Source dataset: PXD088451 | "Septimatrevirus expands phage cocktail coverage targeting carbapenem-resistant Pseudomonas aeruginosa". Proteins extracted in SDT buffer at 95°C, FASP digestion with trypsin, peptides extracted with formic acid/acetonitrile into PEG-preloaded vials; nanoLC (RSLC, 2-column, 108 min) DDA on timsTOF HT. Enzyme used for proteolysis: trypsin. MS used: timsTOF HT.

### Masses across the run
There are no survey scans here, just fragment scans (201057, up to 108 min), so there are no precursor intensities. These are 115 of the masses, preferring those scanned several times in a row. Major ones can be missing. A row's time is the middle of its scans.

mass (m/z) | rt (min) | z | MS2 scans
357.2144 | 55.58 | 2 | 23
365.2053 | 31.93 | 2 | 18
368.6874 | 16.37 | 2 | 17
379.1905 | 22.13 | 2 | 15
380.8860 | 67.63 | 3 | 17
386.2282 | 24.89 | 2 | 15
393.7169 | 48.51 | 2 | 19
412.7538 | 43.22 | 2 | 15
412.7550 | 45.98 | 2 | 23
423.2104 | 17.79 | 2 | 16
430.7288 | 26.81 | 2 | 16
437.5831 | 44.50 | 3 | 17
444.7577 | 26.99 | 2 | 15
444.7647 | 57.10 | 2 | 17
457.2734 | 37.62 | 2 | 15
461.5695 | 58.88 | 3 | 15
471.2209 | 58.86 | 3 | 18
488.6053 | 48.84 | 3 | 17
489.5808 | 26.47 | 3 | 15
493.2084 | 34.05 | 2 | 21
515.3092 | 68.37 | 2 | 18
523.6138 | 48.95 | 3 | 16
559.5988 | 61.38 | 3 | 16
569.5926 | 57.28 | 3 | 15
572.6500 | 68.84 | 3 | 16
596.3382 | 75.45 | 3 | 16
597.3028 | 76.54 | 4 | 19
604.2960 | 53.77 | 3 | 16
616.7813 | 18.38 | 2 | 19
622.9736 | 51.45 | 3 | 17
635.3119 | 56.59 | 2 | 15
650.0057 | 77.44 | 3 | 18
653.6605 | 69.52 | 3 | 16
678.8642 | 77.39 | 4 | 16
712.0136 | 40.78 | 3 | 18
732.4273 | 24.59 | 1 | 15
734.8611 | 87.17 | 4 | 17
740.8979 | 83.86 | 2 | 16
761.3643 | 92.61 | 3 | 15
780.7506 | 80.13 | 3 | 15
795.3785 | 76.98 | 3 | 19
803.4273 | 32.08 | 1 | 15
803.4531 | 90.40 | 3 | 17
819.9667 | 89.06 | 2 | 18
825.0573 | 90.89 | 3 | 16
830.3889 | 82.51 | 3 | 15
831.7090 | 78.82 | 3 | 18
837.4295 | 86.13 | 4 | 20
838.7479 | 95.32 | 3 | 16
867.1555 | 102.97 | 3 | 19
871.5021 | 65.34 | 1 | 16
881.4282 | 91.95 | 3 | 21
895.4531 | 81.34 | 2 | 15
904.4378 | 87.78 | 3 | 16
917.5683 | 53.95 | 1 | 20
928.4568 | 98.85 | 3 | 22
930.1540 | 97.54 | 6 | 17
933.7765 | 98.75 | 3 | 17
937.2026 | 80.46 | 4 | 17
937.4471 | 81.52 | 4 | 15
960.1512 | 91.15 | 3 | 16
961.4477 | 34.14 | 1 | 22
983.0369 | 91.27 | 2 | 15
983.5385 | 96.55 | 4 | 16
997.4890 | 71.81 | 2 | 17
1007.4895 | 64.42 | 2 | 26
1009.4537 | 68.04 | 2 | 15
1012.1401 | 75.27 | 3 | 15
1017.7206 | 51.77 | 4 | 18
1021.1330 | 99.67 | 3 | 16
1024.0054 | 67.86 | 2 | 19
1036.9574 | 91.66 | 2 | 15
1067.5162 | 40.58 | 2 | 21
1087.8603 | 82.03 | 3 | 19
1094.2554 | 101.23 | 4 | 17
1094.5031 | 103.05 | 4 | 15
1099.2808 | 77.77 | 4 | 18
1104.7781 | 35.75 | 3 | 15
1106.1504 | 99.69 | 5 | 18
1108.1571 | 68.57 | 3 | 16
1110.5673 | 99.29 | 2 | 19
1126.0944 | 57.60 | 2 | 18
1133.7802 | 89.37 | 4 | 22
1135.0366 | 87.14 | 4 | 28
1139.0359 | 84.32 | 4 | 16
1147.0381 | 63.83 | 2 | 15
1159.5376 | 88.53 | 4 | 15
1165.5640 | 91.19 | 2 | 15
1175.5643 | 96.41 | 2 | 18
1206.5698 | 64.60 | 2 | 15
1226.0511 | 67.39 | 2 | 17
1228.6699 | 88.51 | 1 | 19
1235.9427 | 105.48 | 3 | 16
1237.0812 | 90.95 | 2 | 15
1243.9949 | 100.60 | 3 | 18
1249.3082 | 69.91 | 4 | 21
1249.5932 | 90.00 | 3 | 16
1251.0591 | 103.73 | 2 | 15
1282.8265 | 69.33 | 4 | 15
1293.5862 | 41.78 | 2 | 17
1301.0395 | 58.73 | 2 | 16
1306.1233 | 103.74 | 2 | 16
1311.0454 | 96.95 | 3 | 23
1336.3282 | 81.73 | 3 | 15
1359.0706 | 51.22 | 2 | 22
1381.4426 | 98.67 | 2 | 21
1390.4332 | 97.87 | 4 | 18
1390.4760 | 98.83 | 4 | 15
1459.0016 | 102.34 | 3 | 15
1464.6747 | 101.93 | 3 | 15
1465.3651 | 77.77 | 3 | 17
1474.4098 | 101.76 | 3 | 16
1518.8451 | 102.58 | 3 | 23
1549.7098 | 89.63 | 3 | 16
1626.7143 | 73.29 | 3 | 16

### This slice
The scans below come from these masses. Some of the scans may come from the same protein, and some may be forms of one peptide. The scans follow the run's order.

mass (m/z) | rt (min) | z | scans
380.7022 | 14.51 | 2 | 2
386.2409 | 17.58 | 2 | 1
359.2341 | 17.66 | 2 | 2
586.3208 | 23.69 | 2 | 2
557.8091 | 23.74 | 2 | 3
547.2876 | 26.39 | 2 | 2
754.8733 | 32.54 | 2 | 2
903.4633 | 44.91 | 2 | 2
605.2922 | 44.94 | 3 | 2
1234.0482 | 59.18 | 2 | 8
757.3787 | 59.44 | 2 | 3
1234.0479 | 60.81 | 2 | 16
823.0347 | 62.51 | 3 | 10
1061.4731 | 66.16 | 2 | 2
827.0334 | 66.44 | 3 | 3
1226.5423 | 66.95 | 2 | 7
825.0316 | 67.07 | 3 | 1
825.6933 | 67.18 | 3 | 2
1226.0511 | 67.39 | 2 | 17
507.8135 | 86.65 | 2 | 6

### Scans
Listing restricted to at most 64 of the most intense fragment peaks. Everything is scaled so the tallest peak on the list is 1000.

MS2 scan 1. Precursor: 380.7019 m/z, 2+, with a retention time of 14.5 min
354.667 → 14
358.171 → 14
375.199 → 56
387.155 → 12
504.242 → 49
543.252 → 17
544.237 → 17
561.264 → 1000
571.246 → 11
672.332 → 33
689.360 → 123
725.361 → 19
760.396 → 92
Proposed sequence: AKGEAER - 98%
Assignments: 358.171 = y3-NH3+, 375.199 = y3+, 504.242 = y4+, 543.252 = y5-H2O+, 544.237 = y5-NH3+, 561.264 = y5+, 672.332 = y6-NH3+, 689.360 = y6+, 760.396 = p+

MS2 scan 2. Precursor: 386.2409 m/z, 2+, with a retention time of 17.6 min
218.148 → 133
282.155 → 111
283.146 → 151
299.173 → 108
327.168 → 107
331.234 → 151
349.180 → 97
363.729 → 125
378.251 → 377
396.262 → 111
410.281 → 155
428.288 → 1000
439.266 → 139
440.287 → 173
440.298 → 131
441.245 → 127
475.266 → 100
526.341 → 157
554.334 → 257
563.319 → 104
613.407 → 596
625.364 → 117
Proposed sequence: GTK[+57.0215]PLAK - 80%; alternatively [+57.0215]-GTKPLAK - 10%
These differ only in where the modification sits.
Assignments (best match): 218.148 = y2+, 327.168 = b3-NH3+, 331.234 = y3+, 396.262 = internal K[+57.0215]PL, 428.288 = y4+, 441.245 = b4+, 554.334 = b5+, 613.407 = y5+, 625.364 = b6+

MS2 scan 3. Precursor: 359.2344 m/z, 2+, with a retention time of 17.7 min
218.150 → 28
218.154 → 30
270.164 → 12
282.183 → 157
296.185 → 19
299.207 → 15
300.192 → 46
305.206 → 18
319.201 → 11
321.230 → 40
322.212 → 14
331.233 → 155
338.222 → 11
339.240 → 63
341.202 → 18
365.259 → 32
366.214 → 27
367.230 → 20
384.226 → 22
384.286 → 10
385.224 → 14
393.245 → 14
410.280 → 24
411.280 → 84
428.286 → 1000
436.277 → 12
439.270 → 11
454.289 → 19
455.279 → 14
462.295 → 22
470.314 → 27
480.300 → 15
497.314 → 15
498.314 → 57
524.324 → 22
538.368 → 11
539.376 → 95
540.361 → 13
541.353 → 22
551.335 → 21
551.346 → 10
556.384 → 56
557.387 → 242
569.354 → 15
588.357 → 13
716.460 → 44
Proposed sequence: GTKPLAK picked at isotope +3 - 90%
Assignments: 218.150 = y2+, 282.183 = internal PLA, 331.233 = y3+, 339.240 = internal KPL, 366.214 = b4-H2O+, 384.226 = b4+, 410.280 = y4-H2O+, 428.286 = y4+, 497.314 = b5+, 556.384 = y5+, 557.387 = y5+ isotope

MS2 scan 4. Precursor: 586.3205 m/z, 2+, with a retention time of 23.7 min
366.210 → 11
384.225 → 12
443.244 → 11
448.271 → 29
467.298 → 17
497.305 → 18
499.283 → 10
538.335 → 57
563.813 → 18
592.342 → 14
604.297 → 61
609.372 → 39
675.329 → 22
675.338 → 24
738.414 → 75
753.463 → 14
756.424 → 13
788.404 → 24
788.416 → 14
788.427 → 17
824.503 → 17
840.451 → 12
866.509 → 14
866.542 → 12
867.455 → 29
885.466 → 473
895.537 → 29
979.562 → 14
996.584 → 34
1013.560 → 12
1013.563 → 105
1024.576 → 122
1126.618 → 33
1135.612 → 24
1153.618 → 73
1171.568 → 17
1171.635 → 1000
Proposed sequence: GTKPLAKAAEEG - 90%
Assignments: 366.210 = b4-H2O+, 384.225 = b4+, 443.244 = y9++, 497.305 = b5+, 604.297 = y6+, 675.329 = y7+, 788.416 = y8+, 867.455 = y9-H2O+, 885.466 = y9+, 1013.563 = y10+, 1171.635 = p+

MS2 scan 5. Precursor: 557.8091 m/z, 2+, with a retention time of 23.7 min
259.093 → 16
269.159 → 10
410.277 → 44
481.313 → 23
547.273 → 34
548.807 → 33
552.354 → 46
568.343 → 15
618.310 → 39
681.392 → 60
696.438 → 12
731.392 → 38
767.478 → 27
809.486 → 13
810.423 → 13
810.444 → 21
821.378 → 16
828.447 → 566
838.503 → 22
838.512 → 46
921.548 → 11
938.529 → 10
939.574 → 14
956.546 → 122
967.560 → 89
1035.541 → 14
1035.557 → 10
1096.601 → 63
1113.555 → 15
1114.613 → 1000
Relative to scan 4, this peptide measures about 57.02 Da lighter. Shifted by that mass: scan 4's y6+ to 547.273 (y5+ here), y7+ to 618.310 (y6+ here), y8+ to 731.392 (y7+ here), y9+ to 828.447 (y8+ here), y10+ to 956.546 (y9+ here).
Proposed sequence: GTKPLAKAAEE - 99%
Assignments: 259.093 = y2-H2O+, 269.159 = b3-H2O+, 410.277 = internal KPLA, 481.313 = internal PLAKA, 547.273 = y5+, 548.807 = p-H2O++, 552.354 = internal PLAKAA, 568.343 = b6+, 618.310 = y6+, 696.438 = b7+, 731.392 = y7+, 767.478 = b8+, 810.444 = y8-H2O+, 828.447 = y8+, 838.512 = b9+, 938.529 = y9-H2O+, 956.546 = y9+, 967.560 = b10+, 1114.613 = p+

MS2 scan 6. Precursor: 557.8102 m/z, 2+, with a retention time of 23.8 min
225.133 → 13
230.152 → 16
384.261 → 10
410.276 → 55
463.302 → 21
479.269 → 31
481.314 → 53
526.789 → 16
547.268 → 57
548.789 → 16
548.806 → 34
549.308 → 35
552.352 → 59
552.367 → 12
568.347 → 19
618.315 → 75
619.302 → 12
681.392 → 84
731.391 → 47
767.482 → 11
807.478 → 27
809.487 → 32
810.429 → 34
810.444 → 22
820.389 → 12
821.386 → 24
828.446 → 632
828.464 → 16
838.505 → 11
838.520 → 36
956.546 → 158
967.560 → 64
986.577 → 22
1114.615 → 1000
The same precursor as scan 5 and at about the same time. The peaks in common include scan 5's b8+, b9+, b10+, y5+, y6+, y7+, y8+ and y9+.
Proposed sequence: GTKPLAKAAEE - 99%
Assignments: 230.152 = internal TK, 384.261 = internal LAKA, 410.276 = internal KPLA, 481.314 = internal PLAKA, 547.268 = y5+, 548.806 = p-H2O++, 549.308 = p-H2O++ isotope, 552.352 = internal PLAKAA, 568.347 = b6+, 618.315 = y6+, 731.391 = y7+, 767.482 = b8+, 810.429 = y8-H2O+, 828.446 = y8+, 838.520 = b9+, 956.546 = y9+, 967.560 = b10+, 1114.615 = p+

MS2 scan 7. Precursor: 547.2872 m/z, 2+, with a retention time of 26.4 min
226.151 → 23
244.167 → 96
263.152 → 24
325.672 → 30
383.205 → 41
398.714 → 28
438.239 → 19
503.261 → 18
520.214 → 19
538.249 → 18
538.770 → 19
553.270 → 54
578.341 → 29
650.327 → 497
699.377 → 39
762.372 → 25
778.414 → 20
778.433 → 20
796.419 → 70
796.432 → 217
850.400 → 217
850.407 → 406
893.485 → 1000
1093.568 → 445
Proposed sequence: AEPPSRPDPK - 90%
Assignments: 244.167 = y2+, 438.239 = y4-H2O+, 538.770 = p-NH3++, 553.270 = internal PSRPD, 650.327 = internal PPSRPD, 699.377 = y6+, 778.414 = y7-H2O+, 796.432 = y7+, 850.407 = b8+, 893.485 = y8+, 1093.568 = p+

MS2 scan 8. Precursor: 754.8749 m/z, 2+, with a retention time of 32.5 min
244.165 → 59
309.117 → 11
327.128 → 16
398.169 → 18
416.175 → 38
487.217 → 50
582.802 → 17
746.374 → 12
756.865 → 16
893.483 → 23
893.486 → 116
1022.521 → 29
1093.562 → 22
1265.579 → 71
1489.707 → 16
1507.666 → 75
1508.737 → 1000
Relative to scan 7, the neutral mass is about 415.18 Da heavier. Recurring here: that scan's y2+ and y8+. Shifted by that mass: that scan's b8+ to 1265.579 (b13+ here).
Proposed sequence: GASEAAEPPSRPDPK - 90%
Assignments: 244.165 = y2+, 327.128 = b4-H2O+, 398.169 = b5-H2O+, 416.175 = b5+, 487.217 = b6+, 582.802 = y11++, 893.483 = y8+, 1022.521 = y9+, 1093.562 = y10+, 1265.579 = b13+, 1508.737 = p+

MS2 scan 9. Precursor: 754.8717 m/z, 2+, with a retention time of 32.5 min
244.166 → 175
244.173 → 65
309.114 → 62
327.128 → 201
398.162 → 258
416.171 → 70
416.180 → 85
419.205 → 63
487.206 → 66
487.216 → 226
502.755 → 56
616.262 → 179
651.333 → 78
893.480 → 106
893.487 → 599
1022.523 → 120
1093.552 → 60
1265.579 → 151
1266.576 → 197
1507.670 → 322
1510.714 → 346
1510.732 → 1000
Same precursor as scan 8 and at about the same time. Recurring here: that scan's b5+, b6+, b13+, y2+, y8+ and y9+.
Proposed sequence: GASEAAEPPSRPDPK - 90%
Assignments: 244.166 = y2+, 327.128 = b4-H2O+, 416.180 = b5+, 487.216 = b6+, 616.262 = b7+, 893.487 = y8+, 1022.523 = y9+, 1265.579 = b13+, 1266.576 = b13+ isotope

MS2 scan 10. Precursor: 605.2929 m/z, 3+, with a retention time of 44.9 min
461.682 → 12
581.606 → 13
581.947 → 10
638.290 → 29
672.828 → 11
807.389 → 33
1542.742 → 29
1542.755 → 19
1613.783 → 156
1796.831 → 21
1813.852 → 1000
Proposed sequence: none found

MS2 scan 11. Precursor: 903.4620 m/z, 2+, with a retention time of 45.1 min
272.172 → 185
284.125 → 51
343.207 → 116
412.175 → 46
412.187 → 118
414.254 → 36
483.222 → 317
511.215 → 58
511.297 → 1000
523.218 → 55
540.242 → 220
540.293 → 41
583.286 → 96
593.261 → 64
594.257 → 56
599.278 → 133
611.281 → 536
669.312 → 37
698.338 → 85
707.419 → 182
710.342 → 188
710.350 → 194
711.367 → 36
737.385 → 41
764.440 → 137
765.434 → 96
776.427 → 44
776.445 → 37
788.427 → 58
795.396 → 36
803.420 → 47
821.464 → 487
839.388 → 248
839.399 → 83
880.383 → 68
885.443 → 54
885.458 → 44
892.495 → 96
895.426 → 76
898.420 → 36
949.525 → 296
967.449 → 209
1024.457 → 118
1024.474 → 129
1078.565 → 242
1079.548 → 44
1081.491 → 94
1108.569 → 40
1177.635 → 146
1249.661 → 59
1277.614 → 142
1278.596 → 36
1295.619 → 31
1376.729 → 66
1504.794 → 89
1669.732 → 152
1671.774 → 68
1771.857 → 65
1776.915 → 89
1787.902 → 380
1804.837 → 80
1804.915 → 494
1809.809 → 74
Proposed sequence: unassigned

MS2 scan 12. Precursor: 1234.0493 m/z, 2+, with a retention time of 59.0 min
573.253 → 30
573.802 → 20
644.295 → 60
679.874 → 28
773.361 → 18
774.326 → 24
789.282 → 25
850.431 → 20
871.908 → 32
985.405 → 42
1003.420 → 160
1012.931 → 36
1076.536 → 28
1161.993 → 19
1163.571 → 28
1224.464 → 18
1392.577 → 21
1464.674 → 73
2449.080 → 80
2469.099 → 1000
Proposed sequence: LTDDQAETEPGM[+15.9949]SPENLAEFEK - 90%
Assignments: 573.253 = b5+, 644.295 = b6+, 850.431 = y7+, 985.405 = b9-H2O+, 1003.420 = b9+, 1076.536 = y9+, 1163.571 = y10+, 1464.674 = y13+

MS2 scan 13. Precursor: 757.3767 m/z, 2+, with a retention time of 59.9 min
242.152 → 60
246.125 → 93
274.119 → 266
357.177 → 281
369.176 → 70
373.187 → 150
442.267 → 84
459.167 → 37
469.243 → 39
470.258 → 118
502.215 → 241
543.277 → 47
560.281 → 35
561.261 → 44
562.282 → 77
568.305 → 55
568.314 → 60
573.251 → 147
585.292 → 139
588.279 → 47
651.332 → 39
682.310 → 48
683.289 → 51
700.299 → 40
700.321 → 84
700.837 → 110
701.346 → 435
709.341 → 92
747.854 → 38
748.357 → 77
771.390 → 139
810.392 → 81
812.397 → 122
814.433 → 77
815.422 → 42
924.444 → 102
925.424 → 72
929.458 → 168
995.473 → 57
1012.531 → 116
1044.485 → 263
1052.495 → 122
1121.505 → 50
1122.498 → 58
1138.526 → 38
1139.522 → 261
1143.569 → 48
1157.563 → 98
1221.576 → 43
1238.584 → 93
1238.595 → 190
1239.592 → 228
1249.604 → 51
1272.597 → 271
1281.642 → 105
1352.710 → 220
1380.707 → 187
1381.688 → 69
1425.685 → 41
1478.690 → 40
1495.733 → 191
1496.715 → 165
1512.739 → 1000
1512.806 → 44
Proposed sequence: LQDLDDIKAPDGVD - 99%
Assignments: 242.152 = b2+, 357.177 = b3+, 369.176 = internal PDGV, 442.267 = a4+, 470.258 = b4+, 502.215 = y5+, 573.251 = y6+, 585.292 = b5+, 682.310 = b6-H2O+, 683.289 = b6-NH3+, 700.321 = b6+, 700.837 = y13++, 701.346 = y7+, 748.357 = p-H2O++, 814.433 = y8+, 929.458 = y9+, 1012.531 = b9+, 1044.485 = y10+, 1157.563 = y11+, 1272.597 = y12+, 1281.642 = b12+, 1352.710 = a13+, 1380.707 = b13+

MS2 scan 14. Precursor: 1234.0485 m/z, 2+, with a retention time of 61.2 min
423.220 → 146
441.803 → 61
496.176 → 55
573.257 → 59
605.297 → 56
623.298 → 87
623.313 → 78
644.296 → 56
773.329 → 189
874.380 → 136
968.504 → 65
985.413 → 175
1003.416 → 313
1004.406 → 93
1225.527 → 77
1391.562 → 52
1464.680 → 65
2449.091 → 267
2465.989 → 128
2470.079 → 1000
Same precursor as scan 12, but 2 min later. Recurring here: scan 12's b5+, b6+, b9+ and y13+.
Proposed sequence: LTDDQAETEPGM[+15.9949]SPENLAEFEK - 90%
Assignments: 423.220 = y3+, 573.257 = b5+, 605.297 = y5-H2O+, 623.298 = y5+, 644.296 = b6+, 773.329 = b7+, 874.380 = b8+, 985.413 = b9-H2O+, 1003.416 = b9+, 1225.527 = p-NH3++, 1391.562 = b13+, 1464.680 = y13+

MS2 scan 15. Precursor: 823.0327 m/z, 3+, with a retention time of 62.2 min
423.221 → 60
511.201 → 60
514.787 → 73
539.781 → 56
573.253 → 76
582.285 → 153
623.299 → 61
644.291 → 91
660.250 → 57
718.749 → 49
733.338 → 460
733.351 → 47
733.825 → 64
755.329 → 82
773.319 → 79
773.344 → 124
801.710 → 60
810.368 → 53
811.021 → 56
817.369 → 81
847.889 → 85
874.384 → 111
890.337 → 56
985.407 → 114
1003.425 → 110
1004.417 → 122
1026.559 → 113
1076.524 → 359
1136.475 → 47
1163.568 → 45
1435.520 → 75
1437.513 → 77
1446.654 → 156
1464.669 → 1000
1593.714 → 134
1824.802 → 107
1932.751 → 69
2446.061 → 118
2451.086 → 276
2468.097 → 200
Same neutral mass as scan 14, in a different charge state. The peaks in common include scan 14's b5+, b6+, b7+, b8+, b9+, y3+, y5+ and y13+.
Proposed sequence: LTDDQAETEPGM[+15.9949]SPENLAEFEK - 90%
Assignments: 423.221 = y3+, 573.253 = b5+, 582.285 = y10++, 623.299 = y5+, 644.291 = b6+, 755.329 = b7-H2O+, 773.319 = b7+, 817.369 = p-NH3+++, 847.889 = y15++, 874.384 = b8+, 985.407 = b9-H2O+, 1003.425 = b9+, 1076.524 = y9+, 1163.568 = y10+, 1446.654 = y13-H2O+, 1464.669 = y13+, 1593.714 = y14+

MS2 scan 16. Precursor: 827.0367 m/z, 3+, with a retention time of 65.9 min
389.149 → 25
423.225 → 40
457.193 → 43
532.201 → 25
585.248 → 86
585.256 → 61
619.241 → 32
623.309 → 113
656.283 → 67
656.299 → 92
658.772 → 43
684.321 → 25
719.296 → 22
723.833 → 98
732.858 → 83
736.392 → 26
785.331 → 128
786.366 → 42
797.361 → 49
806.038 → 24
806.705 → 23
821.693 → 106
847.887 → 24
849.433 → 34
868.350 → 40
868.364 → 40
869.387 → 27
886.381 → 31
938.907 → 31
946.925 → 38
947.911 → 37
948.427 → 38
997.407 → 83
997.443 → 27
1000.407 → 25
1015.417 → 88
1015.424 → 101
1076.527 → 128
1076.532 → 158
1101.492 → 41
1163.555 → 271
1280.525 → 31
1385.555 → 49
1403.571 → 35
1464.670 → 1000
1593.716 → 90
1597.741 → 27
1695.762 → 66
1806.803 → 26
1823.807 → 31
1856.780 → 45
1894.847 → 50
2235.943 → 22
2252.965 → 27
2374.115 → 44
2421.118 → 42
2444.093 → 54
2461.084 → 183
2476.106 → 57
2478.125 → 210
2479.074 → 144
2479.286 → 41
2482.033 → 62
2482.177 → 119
Proposed sequence: [+27.9949]-LTDDQAETEPGMSPENLAEFEK - 30%; alternatively anything else - 70%
Assignments: 423.225 = y3+, 623.309 = y5+, 736.392 = y6+, 1076.527 = y9+, 1163.555 = y10+, 1385.555 = b13-H2O+, 1403.571 = b13+, 1856.780 = b17+, 2479.074 = p+

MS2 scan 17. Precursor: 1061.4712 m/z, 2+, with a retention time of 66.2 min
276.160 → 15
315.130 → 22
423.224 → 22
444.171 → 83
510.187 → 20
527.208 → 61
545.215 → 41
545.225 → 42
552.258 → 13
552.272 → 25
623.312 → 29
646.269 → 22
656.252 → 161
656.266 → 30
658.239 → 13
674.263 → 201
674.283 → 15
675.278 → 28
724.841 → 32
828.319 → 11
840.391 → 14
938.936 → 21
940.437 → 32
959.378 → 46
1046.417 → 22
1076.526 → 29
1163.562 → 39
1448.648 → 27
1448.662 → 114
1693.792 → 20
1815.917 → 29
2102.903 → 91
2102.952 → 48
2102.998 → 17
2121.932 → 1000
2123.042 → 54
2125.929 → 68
Relative to scan 15, this peptide measures about 345.15 Da lighter. Recurring here: scan 15's y3+, y5+, y9+ and y10+.
Proposed sequence: DQAETEPGMSPENLAEFEK - 99%
Assignments: 276.160 = y2+, 315.130 = b3+, 423.224 = y3+, 444.171 = b4+, 527.208 = b5-H2O+, 545.225 = b5+, 552.272 = y4+, 623.312 = y5+, 646.269 = a6+, 656.252 = b6-H2O+, 674.263 = b6+, 724.841 = y13++, 959.378 = b9+, 1046.417 = b10+, 1076.526 = y9+, 1163.562 = y10+, 1448.662 = y13+, 2121.932 = p+

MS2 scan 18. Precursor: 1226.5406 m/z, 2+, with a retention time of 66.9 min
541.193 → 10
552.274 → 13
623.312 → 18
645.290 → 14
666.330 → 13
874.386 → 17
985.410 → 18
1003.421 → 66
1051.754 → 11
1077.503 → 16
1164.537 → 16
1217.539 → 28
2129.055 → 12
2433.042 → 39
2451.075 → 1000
Against scan 15, the neutral mass is about 15.01 Da lighter. Recurring here: scan 15's b8+, b9+ and y5+.
Proposed sequence: LTDDQAETEPGMSPEN[+0.9840]LAEFEK - 85%; alternatively anything else - 15%
Assignments: 552.274 = y4+, 623.312 = y5+, 874.386 = b8+, 985.410 = b9-H2O+, 1003.421 = b9+, 1077.503 = y9+, 1164.537 = y10+, 1217.539 = p-H2O++

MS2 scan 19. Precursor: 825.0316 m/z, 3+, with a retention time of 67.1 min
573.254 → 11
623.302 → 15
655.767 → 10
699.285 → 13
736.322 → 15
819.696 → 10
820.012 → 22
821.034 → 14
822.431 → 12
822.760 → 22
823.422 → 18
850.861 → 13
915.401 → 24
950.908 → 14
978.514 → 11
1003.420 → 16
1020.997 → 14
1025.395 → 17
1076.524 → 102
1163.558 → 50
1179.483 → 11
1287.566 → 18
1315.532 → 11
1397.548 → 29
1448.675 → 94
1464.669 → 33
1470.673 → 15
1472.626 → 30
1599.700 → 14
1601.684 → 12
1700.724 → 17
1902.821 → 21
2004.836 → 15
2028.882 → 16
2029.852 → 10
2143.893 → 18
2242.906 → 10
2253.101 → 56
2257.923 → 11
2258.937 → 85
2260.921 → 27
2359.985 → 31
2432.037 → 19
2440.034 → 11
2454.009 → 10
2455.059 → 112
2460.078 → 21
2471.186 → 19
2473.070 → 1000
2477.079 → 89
Compared with scan 12, the neutral mass is about 5.99 Da heavier. Shared peaks include scan 12's b5+, y9+ and y10+.
Proposed sequence: LTDDQAETEPGMSPENLAEFEK and a sodium ion in place of a proton (+21.982 Da), position not fixed by the fragments - 90%
Assignments: 573.254 = b5+, 623.302 = y5+, 915.401 = y16++, 950.908 = y17++, 1025.395 = b9+, 1076.524 = y9+, 1163.558 = y10+, 1179.483 = b11+, 1397.548 = b13+, 1448.675 = y13+, 1599.700 = y14+, 1700.724 = y15+, 2028.882 = y18+, 2143.893 = y19+, 2258.937 = y20+, 2359.985 = y21+, 2473.070 = p+

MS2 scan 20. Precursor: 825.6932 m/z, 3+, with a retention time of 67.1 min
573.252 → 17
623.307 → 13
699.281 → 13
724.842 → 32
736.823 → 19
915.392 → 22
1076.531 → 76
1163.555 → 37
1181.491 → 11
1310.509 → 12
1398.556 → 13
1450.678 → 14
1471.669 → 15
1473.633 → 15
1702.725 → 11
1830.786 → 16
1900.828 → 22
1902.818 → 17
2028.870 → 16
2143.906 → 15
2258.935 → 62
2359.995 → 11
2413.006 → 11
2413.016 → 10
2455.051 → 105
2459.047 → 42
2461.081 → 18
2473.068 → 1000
Proposed sequence: LTDDQAETEPGMSPENLAEFEK with an aluminium ion in place of three protons (+23.958 Da); the site is not settled - 40%; alternatively anything else - 60%
Assignments: 573.252 = b5+, 623.307 = y5+, 724.842 = y13++, 1076.531 = y9+, 1163.555 = y10+, 1181.491 = y21++, 1702.725 = y15+, 1902.818 = y17+

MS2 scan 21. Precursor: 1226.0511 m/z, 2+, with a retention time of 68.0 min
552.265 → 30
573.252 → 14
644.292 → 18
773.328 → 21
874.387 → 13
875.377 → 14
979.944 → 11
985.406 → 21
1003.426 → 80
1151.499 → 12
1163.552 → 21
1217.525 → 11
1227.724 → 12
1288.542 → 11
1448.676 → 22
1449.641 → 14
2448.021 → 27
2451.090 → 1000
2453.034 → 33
Compared with scan 18, this peptide measures about 0.98 Da lighter. Shared peaks include scan 18's b8+, b9+ and y4+. Moved by the same mass: that scan's y10+ to 1163.552.
Proposed sequence: LTDDQAETEPGMSPENLAEFEK - 90%
Assignments: 552.265 = y4+, 573.252 = b5+, 644.292 = b6+, 773.328 = b7+, 874.387 = b8+, 985.406 = b9-H2O+, 1003.426 = b9+, 1163.552 = y10+, 1217.525 = p-NH3++, 1288.542 = b12+, 1448.676 = y13+, 2451.090 = p+

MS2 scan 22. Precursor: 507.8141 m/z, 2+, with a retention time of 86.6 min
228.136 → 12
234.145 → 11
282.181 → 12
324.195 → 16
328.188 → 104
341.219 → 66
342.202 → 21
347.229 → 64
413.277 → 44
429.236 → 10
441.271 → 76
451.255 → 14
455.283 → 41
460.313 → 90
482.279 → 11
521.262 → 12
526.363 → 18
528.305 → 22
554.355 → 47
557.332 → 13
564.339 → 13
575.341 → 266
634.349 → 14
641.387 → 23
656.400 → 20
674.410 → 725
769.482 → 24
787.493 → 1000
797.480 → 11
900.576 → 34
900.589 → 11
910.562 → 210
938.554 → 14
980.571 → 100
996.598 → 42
Proposed sequence: NLLVDLLSK - 99%
Assignments: 228.136 = b2+, 234.145 = y2+, 324.195 = b3-NH3+, 328.188 = internal LVD, 341.219 = b3+, 342.202 = internal DLL, 347.229 = y3+, 429.236 = internal DLLS, 441.271 = internal LLVD, 460.313 = y4+, 557.332 = y5-H2O+, 575.341 = y5+, 656.400 = y6-H2O+, 674.410 = y6+, 769.482 = y7-H2O+, 787.493 = y7+, 900.576 = y8+

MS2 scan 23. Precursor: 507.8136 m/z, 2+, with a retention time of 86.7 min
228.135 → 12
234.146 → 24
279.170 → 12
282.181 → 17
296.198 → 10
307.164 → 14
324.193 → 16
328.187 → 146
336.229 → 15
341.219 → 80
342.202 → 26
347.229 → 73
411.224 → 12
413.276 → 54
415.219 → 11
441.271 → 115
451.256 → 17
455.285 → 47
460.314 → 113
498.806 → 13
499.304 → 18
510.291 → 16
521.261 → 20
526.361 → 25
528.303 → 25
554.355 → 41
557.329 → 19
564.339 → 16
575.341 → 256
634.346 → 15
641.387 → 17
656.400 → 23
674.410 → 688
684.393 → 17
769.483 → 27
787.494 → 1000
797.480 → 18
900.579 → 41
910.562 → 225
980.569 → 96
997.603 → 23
Same precursor as scan 22 and at about the same time. The peaks in common include that scan's b3+, y2+, y3+, y4+, y5+, y6+, y7+ and y8+.
Proposed sequence: NLLVDLLSK - 99%
Assignments: 228.135 = b2+, 234.146 = y2+, 279.170 = y5-H2O++, 324.193 = b3-NH3+, 328.187 = internal LVD, 341.219 = b3+, 342.202 = internal DLL, 347.229 = y3+, 441.271 = internal LLVD, 460.314 = y4+, 498.806 = p-H2O++, 499.304 = p-NH3++, 557.329 = y5-H2O+, 575.341 = y5+, 656.400 = y6-H2O+, 674.410 = y6+, 769.483 = y7-H2O+, 787.494 = y7+, 900.579 = y8+

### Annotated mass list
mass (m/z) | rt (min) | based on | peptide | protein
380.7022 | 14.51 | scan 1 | AKGEAER | Uncharacterized protein (A0A6M4B9T0)
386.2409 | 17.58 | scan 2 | GTK[+57.0215]PLAK (site uncertain) | Uncharacterized protein (A0A6M4B9T0)
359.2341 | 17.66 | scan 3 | GTKPLAK picked at isotope +3 | Uncharacterized protein (A0A6M4B9T0)
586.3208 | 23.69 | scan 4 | GTKPLAKAAEEG | Uncharacterized protein (A0A6M4B9T0)
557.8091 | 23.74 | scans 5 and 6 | GTKPLAKAAEE | Uncharacterized protein (A0A6M4B9T0)
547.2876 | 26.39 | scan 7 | AEPPSRPDPK | Uncharacterized protein (A0A6M4B9T0)
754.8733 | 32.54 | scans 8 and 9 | GASEAAEPPSRPDPK | Uncharacterized protein (A0A6M4B9T0)
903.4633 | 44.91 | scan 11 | not assigned | -
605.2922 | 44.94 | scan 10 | not assigned | -
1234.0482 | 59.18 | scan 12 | LTDDQAETEPGM[+15.9949]SPENLAEFEK | Uncharacterized protein (A0A6M4B9T0)
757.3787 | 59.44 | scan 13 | LQDLDDIKAPDGVD | Uncharacterized protein (A0A6M4B9T0)
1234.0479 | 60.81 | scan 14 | LTDDQAETEPGM[+15.9949]SPENLAEFEK | Uncharacterized protein (A0A6M4B9T0)
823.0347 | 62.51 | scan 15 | LTDDQAETEPGM[+15.9949]SPENLAEFEK | Uncharacterized protein (A0A6M4B9T0)
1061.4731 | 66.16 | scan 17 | DQAETEPGMSPENLAEFEK | Uncharacterized protein (A0A6M4B9T0)
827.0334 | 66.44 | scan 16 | [+27.9949]-LTDDQAETEPGMSPENLAEFEK (only a guess) | Uncharacterized protein (A0A6M4B9T0), if the peptide is right
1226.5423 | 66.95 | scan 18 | LTDDQAETEPGMSPEN[+0.9840]LAEFEK | Uncharacterized protein (A0A6M4B9T0)
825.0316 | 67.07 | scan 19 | LTDDQAETEPGMSPENLAEFEK, carrying a sodium ion in place of a proton (+21.982 Da) at an undetermined site | Uncharacterized protein (A0A6M4B9T0)
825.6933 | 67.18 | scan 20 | LTDDQAETEPGMSPENLAEFEK + an aluminium ion in place of three protons (+23.958 Da) (site open) (only a guess) | Uncharacterized protein (A0A6M4B9T0), if the peptide is right
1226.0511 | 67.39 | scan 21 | LTDDQAETEPGMSPENLAEFEK | Uncharacterized protein (A0A6M4B9T0)
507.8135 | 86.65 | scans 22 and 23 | NLLVDLLSK | Uncharacterized protein (A0A6M4B9T0)

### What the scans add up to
- Scans 1, 2, 3, 4, 5, 6, 7, 8, 9, 12, 13, 14, 15, 17, 18, 19, 21, 22 and 23: 10 peptides of Uncharacterized protein (A0A6M4B9T0, Pseudomonas phage Epa15). These scans cover residues 487-508, 516-522, 543-568 and 573-595 of its 765 residues. Scans 16 and 20 may belong here too.